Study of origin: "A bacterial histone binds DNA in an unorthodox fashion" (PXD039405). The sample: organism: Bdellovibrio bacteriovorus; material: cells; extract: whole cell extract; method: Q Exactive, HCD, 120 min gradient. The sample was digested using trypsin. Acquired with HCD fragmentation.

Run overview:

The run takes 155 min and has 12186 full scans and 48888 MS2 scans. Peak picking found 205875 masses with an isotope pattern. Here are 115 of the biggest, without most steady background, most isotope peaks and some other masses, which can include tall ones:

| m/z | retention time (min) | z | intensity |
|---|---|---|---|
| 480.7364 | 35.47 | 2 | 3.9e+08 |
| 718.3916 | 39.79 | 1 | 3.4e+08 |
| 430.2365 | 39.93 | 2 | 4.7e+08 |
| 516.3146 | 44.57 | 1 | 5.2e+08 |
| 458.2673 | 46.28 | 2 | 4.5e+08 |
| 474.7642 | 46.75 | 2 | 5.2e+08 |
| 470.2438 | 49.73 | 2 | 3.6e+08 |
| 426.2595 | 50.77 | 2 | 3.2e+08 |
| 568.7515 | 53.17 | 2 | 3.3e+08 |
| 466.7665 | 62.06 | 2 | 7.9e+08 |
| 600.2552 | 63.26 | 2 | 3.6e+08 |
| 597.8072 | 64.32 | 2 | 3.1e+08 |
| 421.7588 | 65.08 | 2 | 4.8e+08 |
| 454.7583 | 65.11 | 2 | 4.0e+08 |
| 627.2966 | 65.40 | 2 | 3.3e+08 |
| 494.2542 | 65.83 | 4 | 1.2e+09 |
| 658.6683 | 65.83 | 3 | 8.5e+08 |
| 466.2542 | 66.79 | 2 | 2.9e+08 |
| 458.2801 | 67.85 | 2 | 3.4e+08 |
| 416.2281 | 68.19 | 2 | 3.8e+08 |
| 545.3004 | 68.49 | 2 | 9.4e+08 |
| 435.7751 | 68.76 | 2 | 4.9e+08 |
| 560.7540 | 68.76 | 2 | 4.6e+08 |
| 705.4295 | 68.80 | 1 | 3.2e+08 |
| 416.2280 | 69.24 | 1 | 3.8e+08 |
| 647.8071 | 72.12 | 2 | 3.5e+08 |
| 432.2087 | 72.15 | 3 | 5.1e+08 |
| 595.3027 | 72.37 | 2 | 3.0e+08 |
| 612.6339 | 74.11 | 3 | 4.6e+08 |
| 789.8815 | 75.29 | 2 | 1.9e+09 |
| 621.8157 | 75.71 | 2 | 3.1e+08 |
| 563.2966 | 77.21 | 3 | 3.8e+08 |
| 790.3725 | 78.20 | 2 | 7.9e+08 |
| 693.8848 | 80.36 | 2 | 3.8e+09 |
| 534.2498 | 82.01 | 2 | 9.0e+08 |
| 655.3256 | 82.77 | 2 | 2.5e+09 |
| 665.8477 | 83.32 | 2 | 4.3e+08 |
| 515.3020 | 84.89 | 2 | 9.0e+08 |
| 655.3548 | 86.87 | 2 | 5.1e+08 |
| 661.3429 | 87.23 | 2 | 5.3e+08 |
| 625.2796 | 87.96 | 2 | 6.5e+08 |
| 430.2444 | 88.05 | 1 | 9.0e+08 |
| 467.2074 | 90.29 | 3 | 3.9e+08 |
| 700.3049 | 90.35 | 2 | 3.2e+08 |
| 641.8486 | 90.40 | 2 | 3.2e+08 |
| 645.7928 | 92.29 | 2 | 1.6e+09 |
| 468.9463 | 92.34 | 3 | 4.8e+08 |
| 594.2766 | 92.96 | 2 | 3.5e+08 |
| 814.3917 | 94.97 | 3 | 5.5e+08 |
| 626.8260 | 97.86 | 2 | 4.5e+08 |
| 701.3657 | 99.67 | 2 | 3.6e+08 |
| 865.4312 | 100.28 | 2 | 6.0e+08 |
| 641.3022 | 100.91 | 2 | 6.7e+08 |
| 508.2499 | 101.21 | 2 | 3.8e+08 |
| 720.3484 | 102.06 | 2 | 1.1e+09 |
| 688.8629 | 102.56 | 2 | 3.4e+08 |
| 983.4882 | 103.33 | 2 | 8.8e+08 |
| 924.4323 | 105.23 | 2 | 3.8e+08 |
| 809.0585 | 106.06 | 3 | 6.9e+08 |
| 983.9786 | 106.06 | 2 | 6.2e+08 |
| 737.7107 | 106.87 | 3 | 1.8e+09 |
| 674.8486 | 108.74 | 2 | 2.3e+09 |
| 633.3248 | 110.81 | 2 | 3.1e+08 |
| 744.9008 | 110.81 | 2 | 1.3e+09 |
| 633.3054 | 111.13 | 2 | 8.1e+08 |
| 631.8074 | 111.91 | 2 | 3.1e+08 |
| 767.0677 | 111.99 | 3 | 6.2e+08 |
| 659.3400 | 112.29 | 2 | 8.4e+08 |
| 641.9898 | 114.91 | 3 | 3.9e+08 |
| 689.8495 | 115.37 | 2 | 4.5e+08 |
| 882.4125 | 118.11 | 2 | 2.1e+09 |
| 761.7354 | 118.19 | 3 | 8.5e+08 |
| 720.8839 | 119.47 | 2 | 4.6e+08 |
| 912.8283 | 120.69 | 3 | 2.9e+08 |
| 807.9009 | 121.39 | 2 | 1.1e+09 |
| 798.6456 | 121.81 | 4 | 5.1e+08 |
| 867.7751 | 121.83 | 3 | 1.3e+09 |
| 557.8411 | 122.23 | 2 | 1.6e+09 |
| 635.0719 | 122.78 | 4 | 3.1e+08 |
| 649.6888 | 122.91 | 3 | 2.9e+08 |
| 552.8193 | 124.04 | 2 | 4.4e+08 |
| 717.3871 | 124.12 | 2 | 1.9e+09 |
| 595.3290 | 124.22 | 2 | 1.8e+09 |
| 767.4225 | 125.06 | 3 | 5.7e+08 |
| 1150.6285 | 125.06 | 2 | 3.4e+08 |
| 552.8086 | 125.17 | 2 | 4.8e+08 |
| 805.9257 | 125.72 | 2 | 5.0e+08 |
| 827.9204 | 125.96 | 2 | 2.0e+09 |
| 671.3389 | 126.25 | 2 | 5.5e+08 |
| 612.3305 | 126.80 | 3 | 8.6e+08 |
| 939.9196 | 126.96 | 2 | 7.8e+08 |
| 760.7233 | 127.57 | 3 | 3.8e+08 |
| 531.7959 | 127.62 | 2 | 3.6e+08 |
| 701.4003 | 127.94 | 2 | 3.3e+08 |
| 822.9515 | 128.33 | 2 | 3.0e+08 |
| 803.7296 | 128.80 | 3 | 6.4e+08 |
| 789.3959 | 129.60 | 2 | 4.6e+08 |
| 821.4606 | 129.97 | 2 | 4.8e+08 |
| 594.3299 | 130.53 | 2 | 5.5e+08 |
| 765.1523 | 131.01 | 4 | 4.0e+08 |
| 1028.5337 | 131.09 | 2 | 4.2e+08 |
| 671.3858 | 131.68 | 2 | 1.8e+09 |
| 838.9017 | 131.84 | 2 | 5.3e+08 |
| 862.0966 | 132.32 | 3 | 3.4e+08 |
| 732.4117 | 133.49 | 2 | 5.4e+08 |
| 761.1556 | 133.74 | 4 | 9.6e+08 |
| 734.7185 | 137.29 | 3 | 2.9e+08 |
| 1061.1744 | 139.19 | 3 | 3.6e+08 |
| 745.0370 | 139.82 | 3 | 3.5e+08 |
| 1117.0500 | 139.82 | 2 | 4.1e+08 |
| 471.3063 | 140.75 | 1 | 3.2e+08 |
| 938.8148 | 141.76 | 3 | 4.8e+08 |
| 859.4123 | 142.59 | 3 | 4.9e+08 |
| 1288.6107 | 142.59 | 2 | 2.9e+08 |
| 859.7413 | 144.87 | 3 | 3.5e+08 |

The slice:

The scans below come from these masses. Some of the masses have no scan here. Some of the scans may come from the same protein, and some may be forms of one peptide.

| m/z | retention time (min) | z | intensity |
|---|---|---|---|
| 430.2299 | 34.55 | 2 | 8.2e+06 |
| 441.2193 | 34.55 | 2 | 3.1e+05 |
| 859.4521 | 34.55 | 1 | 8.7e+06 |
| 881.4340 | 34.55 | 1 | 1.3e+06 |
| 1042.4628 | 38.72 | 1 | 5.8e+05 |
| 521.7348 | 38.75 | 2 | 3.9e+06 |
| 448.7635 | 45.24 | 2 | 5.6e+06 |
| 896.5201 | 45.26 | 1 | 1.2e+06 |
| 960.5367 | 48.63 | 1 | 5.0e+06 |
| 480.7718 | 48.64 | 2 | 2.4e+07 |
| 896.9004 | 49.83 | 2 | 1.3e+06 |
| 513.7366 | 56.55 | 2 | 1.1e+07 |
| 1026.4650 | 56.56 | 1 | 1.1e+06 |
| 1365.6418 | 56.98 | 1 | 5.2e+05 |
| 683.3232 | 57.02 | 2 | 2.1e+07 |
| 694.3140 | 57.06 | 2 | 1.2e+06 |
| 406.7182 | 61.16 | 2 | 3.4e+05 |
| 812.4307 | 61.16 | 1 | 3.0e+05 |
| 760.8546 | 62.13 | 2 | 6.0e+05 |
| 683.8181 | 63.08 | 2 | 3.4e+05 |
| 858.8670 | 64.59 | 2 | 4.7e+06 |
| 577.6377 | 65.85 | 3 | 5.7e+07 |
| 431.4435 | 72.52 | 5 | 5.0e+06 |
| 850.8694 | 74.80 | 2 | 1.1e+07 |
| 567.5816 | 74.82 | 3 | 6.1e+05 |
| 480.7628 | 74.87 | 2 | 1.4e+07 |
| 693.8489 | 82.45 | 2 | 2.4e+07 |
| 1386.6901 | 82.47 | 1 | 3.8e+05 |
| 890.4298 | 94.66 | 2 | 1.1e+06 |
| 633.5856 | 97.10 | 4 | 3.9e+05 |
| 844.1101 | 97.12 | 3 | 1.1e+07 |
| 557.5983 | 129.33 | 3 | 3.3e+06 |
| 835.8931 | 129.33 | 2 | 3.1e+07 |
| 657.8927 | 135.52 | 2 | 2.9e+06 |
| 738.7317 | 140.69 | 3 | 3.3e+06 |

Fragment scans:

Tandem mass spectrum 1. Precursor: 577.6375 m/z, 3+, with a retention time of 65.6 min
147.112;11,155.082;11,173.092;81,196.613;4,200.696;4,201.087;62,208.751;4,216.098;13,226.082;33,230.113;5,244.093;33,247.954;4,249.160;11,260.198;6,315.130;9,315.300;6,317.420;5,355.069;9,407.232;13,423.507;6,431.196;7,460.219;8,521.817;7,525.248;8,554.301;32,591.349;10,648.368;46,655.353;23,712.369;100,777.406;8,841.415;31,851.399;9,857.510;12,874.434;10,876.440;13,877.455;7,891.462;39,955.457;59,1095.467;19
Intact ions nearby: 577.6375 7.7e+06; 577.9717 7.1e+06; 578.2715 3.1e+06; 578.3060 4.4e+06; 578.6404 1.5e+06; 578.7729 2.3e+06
Candidate sequences: unidentified
Several fragments fit a peptide of similar m/z: AENEGTFM(ox)LK, 2+, precursor 578.27. Ions: 147.112 = y1; 201.087 = b2; 260.198 = y2; 315.130 = b3; 407.232 = y3; 554.301 = y4; 655.353 = y5; 712.369 = y6; 841.415 = y7; 955.457 = y8

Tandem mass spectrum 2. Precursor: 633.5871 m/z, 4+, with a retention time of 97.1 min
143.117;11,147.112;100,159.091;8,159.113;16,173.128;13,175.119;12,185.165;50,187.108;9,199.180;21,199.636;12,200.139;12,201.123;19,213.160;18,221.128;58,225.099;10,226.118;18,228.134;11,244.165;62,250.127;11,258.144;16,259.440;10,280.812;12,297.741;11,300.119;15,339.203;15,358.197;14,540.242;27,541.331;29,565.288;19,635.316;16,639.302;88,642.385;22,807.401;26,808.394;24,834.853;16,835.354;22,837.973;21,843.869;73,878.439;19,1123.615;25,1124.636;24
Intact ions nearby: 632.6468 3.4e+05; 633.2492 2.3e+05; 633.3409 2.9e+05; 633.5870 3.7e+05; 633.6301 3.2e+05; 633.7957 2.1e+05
Candidate sequences: {"TDSHVVPAAVSTELPQQQTPSLPK selected as M+1": "high, 90%"}
Assignments: 147.112 = y1 +K; 244.165 = y2 +P; 541.331 = y5 +PSL; 642.385 = y6 +T; 1123.615 = y10; 540.242 = b5; 639.302 = b6 +V; 807.401 = b8 +PA; 878.439 = b9 +A; 808.394 = b16-NH3 2+; 159.113 = internal-VS-CO; 173.128 = internal-SL-CO; 187.108 = internal-VS; 201.123 = internal-SL; 225.099 = internal-SH; 226.118 = internal-PQ; 258.144 = internal-AVS; 339.203 = internal-LPQ

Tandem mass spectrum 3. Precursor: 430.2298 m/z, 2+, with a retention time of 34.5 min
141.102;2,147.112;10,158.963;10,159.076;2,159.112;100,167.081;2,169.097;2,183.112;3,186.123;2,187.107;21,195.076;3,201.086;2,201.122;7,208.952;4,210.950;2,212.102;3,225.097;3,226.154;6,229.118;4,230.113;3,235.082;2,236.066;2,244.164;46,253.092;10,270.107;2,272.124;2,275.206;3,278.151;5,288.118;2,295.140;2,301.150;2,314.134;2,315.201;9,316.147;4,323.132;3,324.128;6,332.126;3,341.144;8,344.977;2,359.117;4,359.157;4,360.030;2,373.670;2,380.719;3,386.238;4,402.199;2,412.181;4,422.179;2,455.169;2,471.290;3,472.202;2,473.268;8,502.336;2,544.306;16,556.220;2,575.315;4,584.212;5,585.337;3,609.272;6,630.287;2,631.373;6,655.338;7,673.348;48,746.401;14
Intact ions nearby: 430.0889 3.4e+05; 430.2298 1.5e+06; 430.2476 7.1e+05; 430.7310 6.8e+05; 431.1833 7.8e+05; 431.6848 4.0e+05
Candidate sequences: {"SVEASAAPK": "very high, 99%"}
Assignments: 147.112 = y1 +K; 244.164 = y2 +P; 315.201 = y3 +A; 386.238 = y4 +A; 473.268 = y5 +S; 544.306 = y6 +A; 673.348 = y7 +E; 187.107 = b2 +SV; 316.147 = b3 +E; 226.154 = y2-H2O; 655.338 = y7-H2O; 169.097 = b2-H2O; 159.112 = a2; 159.076 = internal-AS; 201.086 = internal-EA; 201.122 = internal-VE-CO; 212.102 = internal-ASA-H2O; 229.118 = internal-VE; 230.113 = internal-ASA; 270.107 = internal-EAS-H2O; 288.118 = internal-EAS; 301.150 = internal-ASAA; 359.157 = internal-EASA
Likely interfering peptide: DHAMEMK, 2+, precursor 431.18. Ions: 253.092 = b2; 278.151 = y2; 324.128 = b3; 455.169 = b4; 584.212 = b5; 609.272 = y5

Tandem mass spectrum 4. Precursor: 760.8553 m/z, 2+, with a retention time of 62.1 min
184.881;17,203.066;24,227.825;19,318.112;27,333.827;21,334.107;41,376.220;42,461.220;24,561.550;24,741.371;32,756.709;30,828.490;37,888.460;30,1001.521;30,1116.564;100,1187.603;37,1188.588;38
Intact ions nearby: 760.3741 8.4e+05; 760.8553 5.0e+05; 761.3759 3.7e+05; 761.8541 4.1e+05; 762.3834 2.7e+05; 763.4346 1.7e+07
Candidate sequences: {"SDMADLQNQAATQK": "high, 90%"}
Assignments: 376.220 = y3 +TQK; 888.460 = y8; 1116.564 = y10 +DL; 1187.603 = y11 +A; 203.066 = b2 +SD; 334.107 = b3 +M; 318.112 = internal-DMA

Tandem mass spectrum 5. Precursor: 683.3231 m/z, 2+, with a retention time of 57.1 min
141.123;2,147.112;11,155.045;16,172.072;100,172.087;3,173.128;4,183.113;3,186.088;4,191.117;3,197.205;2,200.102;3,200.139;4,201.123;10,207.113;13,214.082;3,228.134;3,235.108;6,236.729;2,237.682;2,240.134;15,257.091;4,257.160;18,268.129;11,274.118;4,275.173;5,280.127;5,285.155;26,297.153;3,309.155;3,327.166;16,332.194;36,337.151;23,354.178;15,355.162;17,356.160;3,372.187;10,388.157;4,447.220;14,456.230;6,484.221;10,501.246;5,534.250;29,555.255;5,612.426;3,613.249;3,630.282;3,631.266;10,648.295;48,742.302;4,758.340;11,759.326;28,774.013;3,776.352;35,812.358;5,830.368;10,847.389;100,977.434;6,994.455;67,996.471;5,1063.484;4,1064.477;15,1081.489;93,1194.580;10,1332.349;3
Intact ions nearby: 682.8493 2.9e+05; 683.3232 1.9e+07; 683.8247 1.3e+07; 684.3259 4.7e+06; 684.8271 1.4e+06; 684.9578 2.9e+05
Candidate sequences: {"GNLSFAQNSDGQK": "very high, 99%"}
Assignments: 147.112 = y1 +K; 275.173 = y2 +Q; 332.194 = y3 +G; 447.220 = y4 +D; 534.250 = y5 +S; 648.295 = y6 +N; 776.352 = y7 +Q; 847.389 = y8 +A; 994.455 = y9 +F; 1081.489 = y10 +S; 1194.580 = y11 +L; 172.072 = b2 +GN; 285.155 = b3 +L; 372.187 = b4 +S; 630.282 = y6-H2O; 631.266 = y6-NH3; 758.340 = y7-H2O; 759.326 = y7-NH3; 830.368 = y8-NH3; 977.434 = y9-NH3; 1063.484 = y10-H2O; 155.045 = b2-NH3; 268.129 = b3-NH3; 354.178 = b4-H2O; 355.162 = b4-NH3; 501.246 = b5-H2O; 257.160 = a3; 173.128 = internal-LS-CO; 183.113 = internal-LS-H2O; 186.088 = internal-GQ; 200.102 = internal-AQ; 200.139 = internal-NL-CO; 201.123 = internal-LS; 207.113 = internal-SF-CO; 228.134 = internal-NL; 235.108 = internal-SF

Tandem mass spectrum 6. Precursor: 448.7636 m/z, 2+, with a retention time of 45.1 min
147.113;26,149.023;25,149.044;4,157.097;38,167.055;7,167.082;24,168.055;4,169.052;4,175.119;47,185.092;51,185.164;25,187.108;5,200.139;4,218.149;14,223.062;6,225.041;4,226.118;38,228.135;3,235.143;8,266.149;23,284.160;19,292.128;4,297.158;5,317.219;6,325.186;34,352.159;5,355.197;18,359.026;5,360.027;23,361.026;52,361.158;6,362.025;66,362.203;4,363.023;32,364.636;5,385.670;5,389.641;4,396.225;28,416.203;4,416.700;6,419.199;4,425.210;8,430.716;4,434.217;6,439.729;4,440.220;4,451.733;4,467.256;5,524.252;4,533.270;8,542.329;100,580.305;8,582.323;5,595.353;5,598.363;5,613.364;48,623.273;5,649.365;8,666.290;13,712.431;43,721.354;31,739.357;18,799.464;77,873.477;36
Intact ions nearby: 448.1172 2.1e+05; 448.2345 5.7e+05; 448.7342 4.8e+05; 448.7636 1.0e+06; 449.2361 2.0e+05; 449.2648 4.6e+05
Candidate sequences: {"PSVAPQVAK": "very high, 99%"}
Assignments: 147.113 = y1 +K; 218.149 = y2 +A; 317.219 = y3 +V; 542.329 = y5 +PQ; 613.364 = y6 +A; 712.431 = y7 +V; 799.464 = y8 +S; 185.092 = b2 +PS; 284.160 = b3 +V; 355.197 = b4 +A; 580.305 = b6 +PQ; 200.139 = y2-H2O; 167.082 = b2-H2O; 266.149 = b3-H2O; 157.097 = a2; 187.108 = internal-SV; 226.118 = internal-PQ; 228.135 = internal-QV; 325.186 = internal-PQV; 396.225 = internal-VAPQ

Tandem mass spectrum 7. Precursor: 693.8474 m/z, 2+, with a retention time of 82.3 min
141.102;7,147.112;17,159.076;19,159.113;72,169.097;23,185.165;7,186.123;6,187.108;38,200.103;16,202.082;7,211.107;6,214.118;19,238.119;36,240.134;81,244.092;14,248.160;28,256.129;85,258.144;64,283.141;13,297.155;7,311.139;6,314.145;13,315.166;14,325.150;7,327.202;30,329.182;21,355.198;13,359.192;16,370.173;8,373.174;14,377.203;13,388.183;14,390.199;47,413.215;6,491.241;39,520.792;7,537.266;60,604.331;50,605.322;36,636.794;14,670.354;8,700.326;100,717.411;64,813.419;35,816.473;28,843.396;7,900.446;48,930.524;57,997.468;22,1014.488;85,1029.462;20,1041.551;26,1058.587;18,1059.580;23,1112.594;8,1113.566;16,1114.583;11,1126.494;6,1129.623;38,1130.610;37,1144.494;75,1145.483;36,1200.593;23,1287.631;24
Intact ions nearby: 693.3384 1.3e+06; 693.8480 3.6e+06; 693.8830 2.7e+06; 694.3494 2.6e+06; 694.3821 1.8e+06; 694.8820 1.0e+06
Candidate sequences: {"VSSVNSIYFNEK": "very high, 99%"}
Assignments: 147.112 = y1 +K; 390.199 = y3 +NE; 537.266 = y4 +F; 700.326 = y5 +Y; 813.419 = y6 +I; 900.446 = y7 +S; 1014.488 = y8 +N; 1113.566 = y9 +V; 1200.593 = y10 +S; 1287.631 = y11 +S; 187.108 = b2 +VS; 258.144 = y2-H2O; 373.174 = y3-NH3; 997.468 = y8-NH3; 169.097 = b2-H2O; 256.129 = b3-H2O; 355.198 = b4-H2O; 159.113 = a2; 186.123 = internal-VN-CO; 202.082 = internal-NS; 214.118 = internal-VN; 244.092 = internal-NE; 297.155 = internal-NSI-H2O; 311.139 = internal-YF; 315.166 = internal-NSI; 388.183 = internal-SSVN
Likely interfering peptide: ASVAQNVILNETK, 2+, precursor 693.88. Ions: 159.076 = b2; 248.160 = y2; 329.182 = b4; 377.203 = y3; 604.331 = y5; 670.354 = b7; 717.411 = y6; 930.524 = y8; 1058.587 = y9; 1129.623 = y10

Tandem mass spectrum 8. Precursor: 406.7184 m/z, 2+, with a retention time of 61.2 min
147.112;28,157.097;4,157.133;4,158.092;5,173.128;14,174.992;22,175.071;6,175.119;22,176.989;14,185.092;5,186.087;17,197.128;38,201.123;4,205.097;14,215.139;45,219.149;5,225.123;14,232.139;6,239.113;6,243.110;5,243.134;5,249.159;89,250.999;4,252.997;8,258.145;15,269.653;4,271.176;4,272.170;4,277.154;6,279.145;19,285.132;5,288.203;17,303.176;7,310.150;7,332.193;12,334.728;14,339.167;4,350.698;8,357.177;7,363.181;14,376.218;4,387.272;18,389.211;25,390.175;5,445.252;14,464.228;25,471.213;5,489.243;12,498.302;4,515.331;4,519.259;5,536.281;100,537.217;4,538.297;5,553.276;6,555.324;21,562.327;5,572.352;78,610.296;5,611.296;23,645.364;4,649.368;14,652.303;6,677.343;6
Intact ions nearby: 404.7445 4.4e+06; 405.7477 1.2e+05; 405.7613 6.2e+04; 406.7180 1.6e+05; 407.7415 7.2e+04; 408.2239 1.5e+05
Candidate sequences: {"YIFGGQK": "very high, 99%"}
Assignments: 147.112 = y1 +K; 332.193 = y3 +GQ; 389.211 = y4 +G; 536.281 = y5 +F; 649.368 = y6 +I; 277.154 = b2 +YI; 258.145 = y2-NH3; 519.259 = y5-NH3; 249.159 = a2; 243.110 = internal-GGQ; 390.175 = internal-FGGQ

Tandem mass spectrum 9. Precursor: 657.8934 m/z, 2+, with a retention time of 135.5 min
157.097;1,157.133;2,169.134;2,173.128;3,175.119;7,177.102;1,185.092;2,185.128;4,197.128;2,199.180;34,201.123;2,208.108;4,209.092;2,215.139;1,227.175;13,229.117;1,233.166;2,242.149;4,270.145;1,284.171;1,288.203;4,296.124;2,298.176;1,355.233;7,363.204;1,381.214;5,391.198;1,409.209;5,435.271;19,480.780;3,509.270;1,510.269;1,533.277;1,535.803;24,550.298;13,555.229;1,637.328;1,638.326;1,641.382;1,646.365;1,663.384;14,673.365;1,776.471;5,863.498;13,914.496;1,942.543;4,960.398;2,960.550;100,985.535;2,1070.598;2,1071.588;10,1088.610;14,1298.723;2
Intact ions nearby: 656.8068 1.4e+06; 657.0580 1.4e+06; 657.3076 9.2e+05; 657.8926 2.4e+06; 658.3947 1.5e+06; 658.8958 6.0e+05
Candidate sequences: {"LIQPSLLDFLR": "very high, 99%"}
Assignments: 175.119 = y1 +R; 288.203 = y2 +L; 435.271 = y3 +F; 550.298 = y4 +D; 663.384 = y5 +L; 776.471 = y6 +L; 863.498 = y7 +S; 960.550 = y8 +P; 480.780 = y8 2+; 1088.610 = y9 +Q; 227.175 = b2 +LI; 355.233 = b3 +Q; 533.277 = y4-NH3; 942.543 = y8-H2O; 1070.598 = y9-H2O; 1071.588 = y9-NH3; 535.803 = y9-H2O 2+; 199.180 = a2; 157.097 = internal-PS-CO; 173.128 = internal-SL-CO; 185.092 = internal-PS; 201.123 = internal-SL; 229.117 = internal-LD; 242.149 = internal-IQ; 298.176 = internal-PSL

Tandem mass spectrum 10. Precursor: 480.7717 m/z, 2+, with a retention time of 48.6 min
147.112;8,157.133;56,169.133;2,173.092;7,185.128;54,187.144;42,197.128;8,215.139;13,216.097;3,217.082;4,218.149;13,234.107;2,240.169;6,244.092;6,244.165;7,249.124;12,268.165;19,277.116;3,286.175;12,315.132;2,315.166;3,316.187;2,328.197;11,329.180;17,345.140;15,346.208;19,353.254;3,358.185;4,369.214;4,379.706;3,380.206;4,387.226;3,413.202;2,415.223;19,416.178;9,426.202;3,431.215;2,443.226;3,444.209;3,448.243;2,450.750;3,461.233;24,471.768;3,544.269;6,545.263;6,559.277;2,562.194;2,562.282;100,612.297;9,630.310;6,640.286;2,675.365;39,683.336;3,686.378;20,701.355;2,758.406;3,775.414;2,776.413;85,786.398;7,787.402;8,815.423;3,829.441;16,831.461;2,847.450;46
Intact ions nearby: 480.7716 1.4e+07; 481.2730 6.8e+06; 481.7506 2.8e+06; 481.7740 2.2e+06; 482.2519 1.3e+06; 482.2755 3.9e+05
Candidate sequences: {"IATITDQAK": "very high, 99%"}
Assignments: 147.112 = y1 +K; 218.149 = y2 +A; 346.208 = y3 +Q; 461.233 = y4 +D; 562.282 = y5 +T; 675.365 = y6 +I; 776.413 = y7 +T; 847.450 = y8 +A; 185.128 = b2 +IA; 286.175 = b3 +T; 328.197 = y3-H2O; 329.180 = y3-NH3; 443.226 = y4-H2O; 444.209 = y4-NH3; 544.269 = y5-H2O; 758.406 = y7-H2O; 379.706 = y7-H2O 2+; 829.441 = y8-H2O; 415.223 = y8-H2O 2+; 268.165 = b3-H2O; 157.133 = a2; 471.768 = parent-H2O 2+; 173.092 = internal-AT; 187.144 = internal-TI-CO; 197.128 = internal-TI-H2O; 215.139 = internal-TI; 216.097 = internal-DQ-CO; 217.082 = internal-TD; 244.092 = internal-DQ; 316.187 = internal-TIT; 345.140 = internal-TDQ; 416.178 = internal-TDQA; 431.215 = internal-TITD

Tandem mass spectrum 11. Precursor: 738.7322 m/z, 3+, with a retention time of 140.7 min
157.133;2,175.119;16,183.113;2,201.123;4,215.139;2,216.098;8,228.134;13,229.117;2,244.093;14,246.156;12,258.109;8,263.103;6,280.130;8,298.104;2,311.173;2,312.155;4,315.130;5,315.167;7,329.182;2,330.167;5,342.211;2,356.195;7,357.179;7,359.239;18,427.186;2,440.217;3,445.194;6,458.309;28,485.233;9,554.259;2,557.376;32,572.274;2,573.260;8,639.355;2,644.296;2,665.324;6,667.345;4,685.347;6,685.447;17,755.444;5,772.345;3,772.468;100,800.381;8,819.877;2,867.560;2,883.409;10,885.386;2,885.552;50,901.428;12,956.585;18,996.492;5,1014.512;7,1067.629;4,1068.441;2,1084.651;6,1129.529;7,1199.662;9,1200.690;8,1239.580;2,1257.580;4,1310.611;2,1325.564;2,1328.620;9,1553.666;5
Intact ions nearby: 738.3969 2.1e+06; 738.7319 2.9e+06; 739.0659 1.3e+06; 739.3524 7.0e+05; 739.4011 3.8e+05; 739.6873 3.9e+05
Candidate sequences: {"AGVQESLDTLDQAISQVVLAR selected as M+1": "very high, 99%"}
Assignments: 175.119 = y1 +R; 246.156 = y2 +A; 359.239 = y3 +L; 458.309 = y4 +V; 557.376 = y5 +V; 685.447 = y6 +Q; 772.468 = y7 +S; 885.552 = y8 +I; 956.585 = y9 +A; 1084.651 = y10 +Q; 1199.662 = y11 +D; 228.134 = b3 +AGV; 356.195 = b4 +Q; 485.233 = b5 +E; 572.274 = b6 +S; 685.347 = b7 +L; 800.381 = b8 +D; 901.428 = b9 +T; 1014.512 = b10 +L; 1129.529 = b11 +D; 1257.580 = b12 +Q; 1328.620 = b13 +A; 342.211 = y3-NH3; 755.444 = y7-NH3; 1067.629 = y10-NH3; 554.259 = b6-H2O; 667.345 = b7-H2O; 883.409 = b9-H2O; 996.492 = b10-H2O; 1239.580 = b12-H2O; 1310.611 = b13-H2O; 183.113 = internal-SL-H2O; 201.123 = internal-SL; 215.139 = internal-TL; 216.098 = internal-SQ; 229.117 = internal-LD; 244.093 = internal-DQ; 258.109 = internal-QE; 311.173 = internal-ISQ-H2O; 312.155 = internal-ESL-H2O; 315.130 = internal-DQA; 315.167 = internal-SQV; 329.182 = internal-ISQ; 330.167 = internal-ESL; 357.179 = internal-VQE; 445.194 = internal-ESLD

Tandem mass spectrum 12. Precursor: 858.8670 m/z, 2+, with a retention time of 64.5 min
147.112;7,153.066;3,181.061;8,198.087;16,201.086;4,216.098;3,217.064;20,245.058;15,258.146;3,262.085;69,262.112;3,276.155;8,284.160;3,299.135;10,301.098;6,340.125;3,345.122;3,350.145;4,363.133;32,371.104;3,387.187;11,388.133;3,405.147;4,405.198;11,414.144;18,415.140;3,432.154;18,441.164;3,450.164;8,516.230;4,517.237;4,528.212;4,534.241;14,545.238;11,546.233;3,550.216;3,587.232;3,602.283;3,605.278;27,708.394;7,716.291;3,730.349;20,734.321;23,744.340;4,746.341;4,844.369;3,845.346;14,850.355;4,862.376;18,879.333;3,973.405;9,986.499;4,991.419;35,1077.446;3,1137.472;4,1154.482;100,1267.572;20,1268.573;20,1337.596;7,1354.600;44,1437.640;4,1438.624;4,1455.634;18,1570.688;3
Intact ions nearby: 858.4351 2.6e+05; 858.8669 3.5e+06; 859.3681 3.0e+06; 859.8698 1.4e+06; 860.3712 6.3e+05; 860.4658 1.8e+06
Candidate sequences: {"M(ox)NTSIYEQEAEEEK": "very high, 99%"}
Assignments: 147.112 = y1 +K; 276.155 = y2 +E; 405.198 = y3 +E; 534.241 = y4 +E; 605.278 = y5 +A; 734.321 = y6 +E; 862.376 = y7 +Q; 991.419 = y8 +E; 1154.482 = y9 +Y; 1267.572 = y10 +I; 1354.600 = y11 +S; 1455.634 = y12 +T; 262.085 = b2 +M(ox)N; 363.133 = b3 +T; 450.164 = b4 +S; 258.146 = y2-H2O; 387.187 = y3-H2O; 516.230 = y4-H2O; 844.369 = y7-H2O; 845.346 = y7-NH3; 973.405 = y8-H2O; 1437.640 = y12-H2O; 1438.624 = y12-NH3; 198.087 = b2-CH4SO; 245.058 = b2-NH3; 299.135 = b3-CH4SO; 345.122 = b3-H2O; 432.154 = b4-H2O; 545.238 = b5-H2O; 850.355 = parent-NH3 2+; 201.086 = internal-EA; 216.098 = internal-NT; 388.133 = internal-EEE; 550.216 = internal-YEQE; 1268.573 = y10 isotope

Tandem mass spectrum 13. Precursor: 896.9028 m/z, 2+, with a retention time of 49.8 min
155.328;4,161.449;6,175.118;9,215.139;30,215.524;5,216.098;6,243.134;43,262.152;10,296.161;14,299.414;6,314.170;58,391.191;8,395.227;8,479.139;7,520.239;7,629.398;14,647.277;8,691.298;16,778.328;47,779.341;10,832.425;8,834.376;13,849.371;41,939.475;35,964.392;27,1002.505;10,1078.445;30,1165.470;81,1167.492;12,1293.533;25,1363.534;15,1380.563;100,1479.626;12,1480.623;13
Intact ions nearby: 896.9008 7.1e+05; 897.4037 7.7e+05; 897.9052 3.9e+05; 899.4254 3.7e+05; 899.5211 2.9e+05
Candidate sequences: {"ELAVSQSNDASGNEESR": "very high, 99%"}
Assignments: 175.118 = y1 +R; 262.152 = y2 +S; 391.191 = y3 +E; 520.239 = y4 +E; 691.298 = y6 +GN; 778.328 = y7 +S; 849.371 = y8 +A; 964.392 = y9 +D; 1078.445 = y10 +N; 1165.470 = y11 +S; 1293.533 = y12 +Q; 647.277 = y12 2+; 1380.563 = y13 +S; 1479.626 = y14 +V; 243.134 = b2 +EL; 314.170 = b3 +A; 1363.534 = y13-NH3; 296.161 = b3-H2O; 395.227 = b4-H2O; 215.139 = a2; 216.098 = internal-SQ; 1480.623 = y14 isotope

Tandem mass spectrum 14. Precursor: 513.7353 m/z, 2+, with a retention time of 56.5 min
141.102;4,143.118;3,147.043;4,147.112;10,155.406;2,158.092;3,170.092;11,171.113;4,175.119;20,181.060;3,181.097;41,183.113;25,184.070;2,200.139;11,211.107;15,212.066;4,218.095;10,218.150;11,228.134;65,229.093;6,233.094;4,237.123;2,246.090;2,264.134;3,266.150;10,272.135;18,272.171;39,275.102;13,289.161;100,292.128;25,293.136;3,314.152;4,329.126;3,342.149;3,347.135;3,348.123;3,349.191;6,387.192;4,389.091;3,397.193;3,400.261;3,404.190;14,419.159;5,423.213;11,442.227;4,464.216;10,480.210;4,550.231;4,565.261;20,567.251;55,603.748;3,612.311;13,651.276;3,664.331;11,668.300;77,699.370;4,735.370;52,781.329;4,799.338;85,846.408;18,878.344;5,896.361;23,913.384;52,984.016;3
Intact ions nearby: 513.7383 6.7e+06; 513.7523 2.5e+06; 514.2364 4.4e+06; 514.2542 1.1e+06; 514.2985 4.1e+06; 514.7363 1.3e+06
Candidate sequences: {"INMTYDNR": "very high, 99%"}
Assignments: 175.119 = y1 +R; 289.161 = y2 +N; 404.190 = y3 +D; 567.251 = y4 +Y; 668.300 = y5 +T; 799.338 = y6 +M; 913.384 = y7 +N; 228.134 = b2 +IN; 158.092 = y1-NH3; 272.135 = y2-NH3; 550.231 = y4-NH3; 651.276 = y5-NH3; 781.329 = y6-H2O; 896.361 = y7-NH3; 211.107 = b2-NH3; 342.149 = b3-NH3; 200.139 = a2; 218.095 = internal-NM-CO; 233.094 = internal-MT; 246.090 = internal-NM; 329.126 = internal-NMT-H2O; 347.135 = internal-NMT

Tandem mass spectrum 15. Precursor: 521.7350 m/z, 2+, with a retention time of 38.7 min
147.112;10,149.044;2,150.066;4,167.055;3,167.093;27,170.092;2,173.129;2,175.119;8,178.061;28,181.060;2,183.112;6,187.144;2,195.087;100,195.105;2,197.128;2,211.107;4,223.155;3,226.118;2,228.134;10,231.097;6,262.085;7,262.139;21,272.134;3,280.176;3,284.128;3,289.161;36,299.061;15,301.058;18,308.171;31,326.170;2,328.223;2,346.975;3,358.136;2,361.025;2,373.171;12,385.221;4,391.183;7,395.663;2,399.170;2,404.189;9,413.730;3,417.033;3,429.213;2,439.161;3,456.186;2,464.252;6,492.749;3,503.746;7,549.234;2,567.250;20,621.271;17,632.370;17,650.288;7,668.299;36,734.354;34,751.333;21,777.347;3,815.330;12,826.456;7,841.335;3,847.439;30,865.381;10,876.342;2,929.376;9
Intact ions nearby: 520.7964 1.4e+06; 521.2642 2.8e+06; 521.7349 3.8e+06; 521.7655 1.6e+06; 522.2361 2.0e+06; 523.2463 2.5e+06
Compared with scan 14, the neutral mass is about 16.00 Da heavier. Shared peaks include scan 14's b2, y1, y2, y3, y4 and y5. Moved by the same mass: scan 14's y6 to 815.330, y7 to 929.376.
Candidate sequences: {"INM(ox)TYDNR": "very high, 99%"}
Assignments: 175.119 = y1 +R; 289.161 = y2 +N; 404.189 = y3 +D; 567.250 = y4 +Y; 284.128 = y4 2+; 668.299 = y5 +T; 815.330 = y6 +M(ox); 929.376 = y7 +N; 228.134 = b2 +IN; 272.134 = y2-NH3; 549.234 = y4-H2O; 650.288 = y5-H2O; 751.333 = y6-CH4SO; 399.170 = y6-H2O 2+; 865.381 = y7-CH4SO; 456.186 = y7-H2O 2+; 211.107 = b2-NH3; 621.271 = b5-H2O
Likely interfering peptide: GHILTEEDK, 2+, precursor 521.26. Ions: 147.112 = y1; 195.087 = b2; 262.139 = y2; 308.171 = b3; 391.183 = y3; 734.354 = y6; 847.439 = y7

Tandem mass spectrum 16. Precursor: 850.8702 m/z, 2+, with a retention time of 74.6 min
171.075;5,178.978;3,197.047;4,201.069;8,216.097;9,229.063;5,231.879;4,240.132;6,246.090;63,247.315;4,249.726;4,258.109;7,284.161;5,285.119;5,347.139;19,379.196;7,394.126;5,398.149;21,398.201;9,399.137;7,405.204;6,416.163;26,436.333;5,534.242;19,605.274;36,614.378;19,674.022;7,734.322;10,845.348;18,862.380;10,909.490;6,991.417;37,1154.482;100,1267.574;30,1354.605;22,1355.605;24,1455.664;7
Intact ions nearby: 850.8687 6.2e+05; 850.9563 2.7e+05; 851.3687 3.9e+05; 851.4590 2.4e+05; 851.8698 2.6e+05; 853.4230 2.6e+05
Compared with scan 12, this peptide measures about 15.99 Da lighter. Recurring here: scan 12's y5, y6, y7, y8, y9, y10, y11 and y12. Shifted by that mass: that scan's b2 to 246.090, b3 to 347.139.
Candidate sequences: {"MNTSIYEQEAEEEK": "very high, 99%"}
Assignments: 405.204 = y3 +EEK; 534.242 = y4 +E; 605.274 = y5 +A; 734.322 = y6 +E; 862.380 = y7 +Q; 991.417 = y8 +E; 1154.482 = y9 +Y; 1267.574 = y10 +I; 1354.605 = y11 +S; 1455.664 = y12 +T; 246.090 = b2 +MN; 347.139 = b3 +T; 845.348 = y7-NH3; 229.063 = b2-NH3; 416.163 = b4-H2O; 216.097 = internal-NT; 258.109 = internal-EQ; 1355.605 = y11 isotope

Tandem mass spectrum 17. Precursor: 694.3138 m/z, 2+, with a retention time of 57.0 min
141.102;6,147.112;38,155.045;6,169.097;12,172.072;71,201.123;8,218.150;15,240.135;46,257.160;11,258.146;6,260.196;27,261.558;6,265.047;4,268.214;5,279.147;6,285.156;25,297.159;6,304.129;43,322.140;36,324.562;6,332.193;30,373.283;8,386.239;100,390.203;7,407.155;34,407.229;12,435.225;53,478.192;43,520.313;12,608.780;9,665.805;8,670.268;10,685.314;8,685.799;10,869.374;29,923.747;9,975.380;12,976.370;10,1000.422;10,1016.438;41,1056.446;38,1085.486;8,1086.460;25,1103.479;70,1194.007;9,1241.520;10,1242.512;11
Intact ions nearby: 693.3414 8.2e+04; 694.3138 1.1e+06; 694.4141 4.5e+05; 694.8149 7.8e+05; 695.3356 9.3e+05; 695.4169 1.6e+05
Compared with scan 5, the neutral mass is about 21.98 Da heavier. The peaks in common include that scan's b2, b3, y1 and y3. Moved by the same mass: that scan's y6 to 670.268, y8 to 869.374, y9 to 1016.438, y10 to 1103.479.
Candidate sequences: {"GNLSFAQNSDGQK with a sodium ion in place of a proton (+21.982 Da) (unlocalised)": "high, 90%"}
Assignments: 147.112 = y1 +K; 332.193 = y3 +GQ; 670.268 = y6 +NSD(na); 869.374 = y8 +AQ; 1016.438 = y9 +F; 1103.479 = y10 +S; 608.780 = y11 2+ +L; 665.805 = y12 2+ +N; 172.072 = b2 +GN; 285.156 = b3 +L; 1056.446 = b10; 1241.520 = b12 +GQ; 258.146 = y2-NH3; 1086.460 = y10-NH3; 155.045 = b2-NH3; 257.160 = a3; 685.314 = parent-H2O 2+; 685.799 = parent-NH3 2+; 201.123 = internal-LS

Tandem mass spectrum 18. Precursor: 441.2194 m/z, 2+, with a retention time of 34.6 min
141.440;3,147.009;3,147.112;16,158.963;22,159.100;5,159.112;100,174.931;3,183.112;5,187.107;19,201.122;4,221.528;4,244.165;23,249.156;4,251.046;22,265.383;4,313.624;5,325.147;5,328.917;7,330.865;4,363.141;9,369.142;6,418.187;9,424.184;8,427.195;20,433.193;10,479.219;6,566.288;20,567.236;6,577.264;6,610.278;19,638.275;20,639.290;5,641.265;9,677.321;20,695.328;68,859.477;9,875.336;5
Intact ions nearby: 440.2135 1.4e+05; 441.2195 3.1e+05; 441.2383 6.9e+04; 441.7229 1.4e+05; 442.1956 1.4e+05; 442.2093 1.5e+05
Compared with scan 3, this peptide measures about 21.98 Da heavier. The peaks in common include scan 3's b2, y1 and y2. Moved by the same mass: scan 3's y7 to 695.328.
Candidate sequences: {"SVEASAAPK plus a sodium ion in place of a proton (+21.982 Da), site not determined": "high, 90%"}
Assignments: 147.112 = y1 +K; 244.165 = y2 +P; 695.328 = y7; 187.107 = b2 +SV; 567.236 = b6; 638.275 = b7 +A; 677.321 = y7-H2O; 159.112 = a2; 610.278 = a7

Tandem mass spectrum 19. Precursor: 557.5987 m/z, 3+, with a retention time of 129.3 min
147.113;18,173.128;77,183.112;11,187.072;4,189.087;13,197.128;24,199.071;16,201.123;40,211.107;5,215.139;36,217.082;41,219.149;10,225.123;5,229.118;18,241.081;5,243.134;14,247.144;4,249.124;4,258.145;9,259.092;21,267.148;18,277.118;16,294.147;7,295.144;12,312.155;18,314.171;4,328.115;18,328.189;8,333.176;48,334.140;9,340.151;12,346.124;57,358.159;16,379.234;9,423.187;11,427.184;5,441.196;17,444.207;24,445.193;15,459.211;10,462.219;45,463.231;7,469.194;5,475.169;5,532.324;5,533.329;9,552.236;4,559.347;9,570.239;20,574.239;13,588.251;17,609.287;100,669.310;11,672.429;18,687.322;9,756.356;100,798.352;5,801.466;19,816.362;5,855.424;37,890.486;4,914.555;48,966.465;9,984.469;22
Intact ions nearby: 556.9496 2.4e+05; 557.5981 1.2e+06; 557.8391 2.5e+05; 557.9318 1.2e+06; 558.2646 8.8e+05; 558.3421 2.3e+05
Candidate sequences: {"EISEEVEVFFEGEK": "very high, 99%"}
Assignments: 147.113 = y1 +K; 333.176 = y3 +GE; 462.219 = y4 +E; 609.287 = y5 +F; 756.356 = y6 +F; 855.424 = y7 +V; 984.469 = y8 +E; 243.134 = b2 +EI; 459.211 = b4 +SE; 588.251 = b5 +E; 687.322 = b6 +V; 816.362 = b7 +E; 258.145 = y2-H2O; 444.207 = y4-H2O; 445.193 = y4-NH3; 966.465 = y8-H2O; 225.123 = b2-H2O; 312.155 = b3-H2O; 441.196 = b4-H2O; 570.239 = b5-H2O; 669.310 = b6-H2O; 798.352 = b7-H2O; 215.139 = a2; 187.072 = internal-EG; 189.087 = internal-SE-CO; 199.071 = internal-SE-H2O; 211.107 = internal-EV-H2O; 217.082 = internal-SE; 219.149 = internal-VF-CO; 229.118 = internal-EV; 241.081 = internal-EE-H2O; 247.144 = internal-VF; 249.124 = internal-FE-CO; 259.092 = internal-EE; 267.148 = internal-FF-CO; 277.118 = internal-FE; 295.144 = internal-FF; 328.115 = internal-SEE-H2O; 328.189 = internal-VEV; 334.140 = internal-FEG; 340.151 = internal-EEV-H2O; 346.124 = internal-SEE; 358.159 = internal-EEV
Likely interfering peptide: TVLEIAELVK, 2+, precursor 557.84. Ions: 201.123 = b2; 559.347 = y5; 672.429 = y6; 801.466 = y7; 914.555 = y8

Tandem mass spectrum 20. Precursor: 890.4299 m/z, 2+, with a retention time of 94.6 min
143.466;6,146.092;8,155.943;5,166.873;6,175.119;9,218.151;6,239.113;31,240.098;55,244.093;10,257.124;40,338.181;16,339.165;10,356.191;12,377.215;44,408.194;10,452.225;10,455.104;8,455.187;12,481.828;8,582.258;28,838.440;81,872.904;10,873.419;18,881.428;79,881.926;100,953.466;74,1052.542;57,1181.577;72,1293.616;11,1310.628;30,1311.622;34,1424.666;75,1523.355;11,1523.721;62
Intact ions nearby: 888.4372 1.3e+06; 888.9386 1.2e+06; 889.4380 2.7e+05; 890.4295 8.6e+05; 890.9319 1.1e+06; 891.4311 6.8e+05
Candidate sequences: {"QQVNEEVDSNFLTTR": "very high, 99%"}
Assignments: 175.119 = y1 +R; 377.215 = y3 +TT; 838.440 = y7; 953.466 = y8 +D; 1052.542 = y9 +V; 1181.577 = y10 +E; 1310.628 = y11 +E; 1424.666 = y12 +N; 1523.721 = y13 +V; 257.124 = b2 +QQ; 356.191 = b3 +V; 239.113 = b2-H2O; 240.098 = b2-NH3; 338.181 = b3-H2O; 339.165 = b3-NH3; 452.225 = b4-H2O; 582.258 = b5-NH3; 881.428 = parent-H2O 2+; 881.926 = parent-NH3 2+; 244.093 = internal-NE; 1311.622 = y11 isotope

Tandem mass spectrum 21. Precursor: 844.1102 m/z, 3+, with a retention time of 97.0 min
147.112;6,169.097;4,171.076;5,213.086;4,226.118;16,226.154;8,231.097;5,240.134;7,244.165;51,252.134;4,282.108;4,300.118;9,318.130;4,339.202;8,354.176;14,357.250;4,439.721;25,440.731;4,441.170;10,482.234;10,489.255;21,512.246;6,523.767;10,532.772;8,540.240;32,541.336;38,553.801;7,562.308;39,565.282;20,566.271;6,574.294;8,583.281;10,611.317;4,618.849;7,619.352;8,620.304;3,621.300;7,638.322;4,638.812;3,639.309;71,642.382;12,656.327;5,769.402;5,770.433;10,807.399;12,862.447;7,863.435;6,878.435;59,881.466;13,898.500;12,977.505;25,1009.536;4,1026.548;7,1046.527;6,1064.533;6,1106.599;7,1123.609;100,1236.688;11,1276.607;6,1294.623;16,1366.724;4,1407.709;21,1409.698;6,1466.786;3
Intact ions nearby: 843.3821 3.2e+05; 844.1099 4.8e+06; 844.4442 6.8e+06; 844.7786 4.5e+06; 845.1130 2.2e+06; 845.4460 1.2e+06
Candidate sequences: {"TDSHVVPAAVSTELPQQQTPSLPK": "very high, 99%"}
Assignments: 147.112 = y1 +K; 244.165 = y2 +P; 357.250 = y3 +L; 541.336 = y5 +PS; 642.382 = y6 +T; 770.433 = y7 +Q; 898.500 = y8 +Q; 1026.548 = y9 +Q; 1123.609 = y10 +P; 562.308 = y10 2+; 1236.688 = y11 +L; 618.849 = y11 2+; 1466.786 = y13 +TE; 441.170 = b4; 540.240 = b5 +V; 639.309 = b6 +V; 807.399 = b8 +PA; 878.435 = b9 +A; 439.721 = b9 2+; 977.505 = b10 +V; 489.255 = b10 2+; 1064.533 = b11 +S; 532.772 = b11 2+; 1294.623 = b13 +TE; 1407.709 = b14 +L; 226.154 = y2-H2O; 881.466 = y8-NH3; 1009.536 = y9-NH3; 553.801 = y10-NH3 2+; 621.300 = b6-H2O; 1046.527 = b11-H2O; 523.767 = b11-H2O 2+; 574.294 = b12-H2O 2+; 1276.607 = b13-H2O; 638.812 = b13-H2O 2+; 512.246 = a5; 611.317 = a6; 169.097 = internal-PA; 213.086 = internal-TE-H2O; 226.118 = internal-PQ; 231.097 = internal-TE; 240.134 = internal-PAA; 300.118 = internal-STE-H2O; 318.130 = internal-STE; 339.202 = internal-LPQ; 354.176 = internal-PQQ; 482.234 = internal-PQQQ; 583.281 = internal-PQQQT; 619.352 = y11 2+ isotope

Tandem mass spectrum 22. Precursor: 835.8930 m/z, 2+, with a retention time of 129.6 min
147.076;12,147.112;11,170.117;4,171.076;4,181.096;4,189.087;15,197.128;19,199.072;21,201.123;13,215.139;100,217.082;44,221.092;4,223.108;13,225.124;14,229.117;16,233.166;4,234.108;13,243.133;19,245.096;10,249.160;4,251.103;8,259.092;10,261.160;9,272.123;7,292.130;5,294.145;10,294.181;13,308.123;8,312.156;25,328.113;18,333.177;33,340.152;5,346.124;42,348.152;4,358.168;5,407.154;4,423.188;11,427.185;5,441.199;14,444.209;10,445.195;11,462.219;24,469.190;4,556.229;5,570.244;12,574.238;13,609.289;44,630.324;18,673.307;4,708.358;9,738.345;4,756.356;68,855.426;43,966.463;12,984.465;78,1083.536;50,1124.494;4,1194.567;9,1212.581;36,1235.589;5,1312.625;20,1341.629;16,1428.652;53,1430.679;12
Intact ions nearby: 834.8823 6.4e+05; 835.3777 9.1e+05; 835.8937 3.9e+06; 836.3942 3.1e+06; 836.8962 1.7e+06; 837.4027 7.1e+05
Same neutral mass as scan 19, at another charge and at about the same time. Recurring here: that scan's b2, y1, y3, y4, y5, y6, y7 and y8.
Candidate sequences: {"EISEEVEVFFEGEK": "very high, 99%"}
Assignments: 147.112 = y1 +K; 333.177 = y3 +GE; 462.219 = y4 +E; 609.289 = y5 +F; 756.356 = y6 +F; 855.426 = y7 +V; 984.465 = y8 +E; 1083.536 = y9 +V; 1212.581 = y10 +E; 1341.629 = y11 +E; 1428.652 = y12 +S; 243.133 = b2 +EI; 444.209 = y4-H2O; 445.195 = y4-NH3; 738.345 = y6-H2O; 966.463 = y8-H2O; 1194.567 = y10-H2O; 225.124 = b2-H2O; 312.156 = b3-H2O; 441.199 = b4-H2O; 570.244 = b5-H2O; 215.139 = a2; 189.087 = internal-SE-CO; 199.072 = internal-SE-H2O; 201.123 = internal-IS; 217.082 = internal-SE; 229.117 = internal-EV; 259.092 = internal-EE; 328.113 = internal-SEE-H2O; 346.124 = internal-SEE

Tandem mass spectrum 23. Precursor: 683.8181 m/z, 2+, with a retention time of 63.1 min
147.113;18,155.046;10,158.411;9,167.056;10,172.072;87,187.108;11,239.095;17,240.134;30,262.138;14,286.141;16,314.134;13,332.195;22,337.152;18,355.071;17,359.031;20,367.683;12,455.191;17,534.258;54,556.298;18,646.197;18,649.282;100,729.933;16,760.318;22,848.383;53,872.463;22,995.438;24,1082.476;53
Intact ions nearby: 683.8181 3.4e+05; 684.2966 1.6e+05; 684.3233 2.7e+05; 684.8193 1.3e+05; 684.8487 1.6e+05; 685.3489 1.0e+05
Compared with scan 5, this peptide measures about 0.99 Da heavier. Shared peaks include that scan's b2, y1, y3 and y5. Shifted by that mass: scan 5's y6 to 649.282, y8 to 848.383, y9 to 995.438, y10 to 1082.476.
Candidate sequences: {"GNLSFAQN(deam)SDGQK": "very high, 98%"}
Assignments: 147.113 = y1 +K; 332.195 = y3 +GQ; 534.258 = y5 +SD; 649.282 = y6 +N(deam); 848.383 = y8 +AQ; 995.438 = y9 +F; 1082.476 = y10 +S; 172.072 = b2 +GN; 760.318 = y7-NH3; 155.046 = b2-NH3

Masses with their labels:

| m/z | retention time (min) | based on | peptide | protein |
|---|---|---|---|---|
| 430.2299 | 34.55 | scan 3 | SVEASAAPK | Uncharacterized protein (Q6MK40) |
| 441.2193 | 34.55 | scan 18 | SVEASAAPK, carrying a sodium ion in place of a proton (+21.982 Da) at an undetermined site | Uncharacterized protein (Q6MK40) |
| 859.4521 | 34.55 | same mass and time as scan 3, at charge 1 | SVEASAAPK | Uncharacterized protein (Q6MK40) |
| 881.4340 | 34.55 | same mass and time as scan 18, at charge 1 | SVEASAAPK with a sodium ion in place of a proton (+21.982 Da) (unlocalised) | Uncharacterized protein (Q6MK40) |
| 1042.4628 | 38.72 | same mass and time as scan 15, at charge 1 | INM(ox)TYDNR | Similar to cell wall-associated protein wapA (Q6MRH5) |
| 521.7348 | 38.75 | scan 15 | INM(ox)TYDNR | Similar to cell wall-associated protein wapA (Q6MRH5) |
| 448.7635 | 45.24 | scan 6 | PSVAPQVAK | Uncharacterized protein (Q6MJB0) |
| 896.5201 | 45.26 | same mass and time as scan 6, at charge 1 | PSVAPQVAK | Uncharacterized protein (Q6MJB0) |
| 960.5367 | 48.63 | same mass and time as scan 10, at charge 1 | IATITDQAK | Similar to cell wall-associated protein wapA (Q6MRH5) |
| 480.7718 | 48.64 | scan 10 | IATITDQAK | Similar to cell wall-associated protein wapA (Q6MRH5) |
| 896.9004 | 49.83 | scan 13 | ELAVSQSNDASGNEESR | flgL |
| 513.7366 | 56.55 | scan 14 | INMTYDNR | Similar to cell wall-associated protein wapA (Q6MRH5) |
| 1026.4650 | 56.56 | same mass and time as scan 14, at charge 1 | INMTYDNR | Similar to cell wall-associated protein wapA (Q6MRH5) |
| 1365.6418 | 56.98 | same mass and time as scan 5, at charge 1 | GNLSFAQNSDGQK | Similar to cell wall-associated protein wapA (Q6MRH5) |
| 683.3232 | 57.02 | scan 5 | GNLSFAQNSDGQK | Similar to cell wall-associated protein wapA (Q6MRH5) |
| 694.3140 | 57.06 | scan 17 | GNLSFAQNSDGQK with a sodium ion in place of a proton (+21.982 Da) (unlocalised) | Similar to cell wall-associated protein wapA (Q6MRH5) |
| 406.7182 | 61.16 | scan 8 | YIFGGQK | flgL |
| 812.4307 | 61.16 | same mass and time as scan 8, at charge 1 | YIFGGQK | flgL |
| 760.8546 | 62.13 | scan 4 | SDMADLQNQAATQK | flgL |
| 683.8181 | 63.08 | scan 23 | GNLSFAQN(deam)SDGQK | Similar to cell wall-associated protein wapA (Q6MRH5) |
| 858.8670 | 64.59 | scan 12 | M(ox)NTSIYEQEAEEEK | Uncharacterized protein (Q6MK40) |
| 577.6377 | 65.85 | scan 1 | not assigned | - |
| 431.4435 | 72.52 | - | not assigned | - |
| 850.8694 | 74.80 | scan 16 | MNTSIYEQEAEEEK | Uncharacterized protein (Q6MK40) |
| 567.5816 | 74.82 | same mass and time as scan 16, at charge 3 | MNTSIYEQEAEEEK | Uncharacterized protein (Q6MK40) |
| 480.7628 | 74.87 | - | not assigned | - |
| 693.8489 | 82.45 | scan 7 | VSSVNSIYFNEK | Similar to cell wall-associated protein wapA (Q6MRH5) |
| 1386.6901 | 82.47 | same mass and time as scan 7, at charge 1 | VSSVNSIYFNEK | Similar to cell wall-associated protein wapA (Q6MRH5) |
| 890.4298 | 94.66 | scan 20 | QQVNEEVDSNFLTTR | flgL |
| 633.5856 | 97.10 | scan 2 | TDSHVVPAAVSTELPQQQTPSLPK selected as M+1 | Uncharacterized protein (Q6MJB0) |
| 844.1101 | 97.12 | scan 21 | TDSHVVPAAVSTELPQQQTPSLPK | Uncharacterized protein (Q6MJB0) |
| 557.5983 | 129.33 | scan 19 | EISEEVEVFFEGEK | Uncharacterized protein (Q6MK40) |
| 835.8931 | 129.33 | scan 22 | EISEEVEVFFEGEK | Uncharacterized protein (Q6MK40) |
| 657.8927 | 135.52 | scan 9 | LIQPSLLDFLR | flgL |
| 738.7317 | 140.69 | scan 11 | AGVQESLDTLDQAISQVVLAR selected as M+1 | flgL |

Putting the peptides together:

- Scans 2, 6 and 21: 2 peptides of Uncharacterized protein (Bd2871, Q6MJB0). These scans cover residues 32-55 and 67-75 of its 204 residues.
- Scans 3, 12, 16, 18, 19 and 22: 3 peptides of Uncharacterized protein (Bd2573, Q6MK40). These scans cover residues 25-38, 51-64 and 108-116 of its 136 residues.
- Scans 4, 8, 9, 11, 13 and 20: 6 peptides of FgL, flagellar protein (flgL, Q6MQD2). These scans cover residues 21-34, 92-108, 134-140, 214-228, 271-291 and 351-361 of its 361 residues.
- Scans 5, 7, 10, 14, 15, 17 and 23: 4 peptides of Similar to cell wall-associated protein wapA (Bd0109, Q6MRH5). These scans cover residues 421-432, 449-469 and 472-480 of its 550 residues.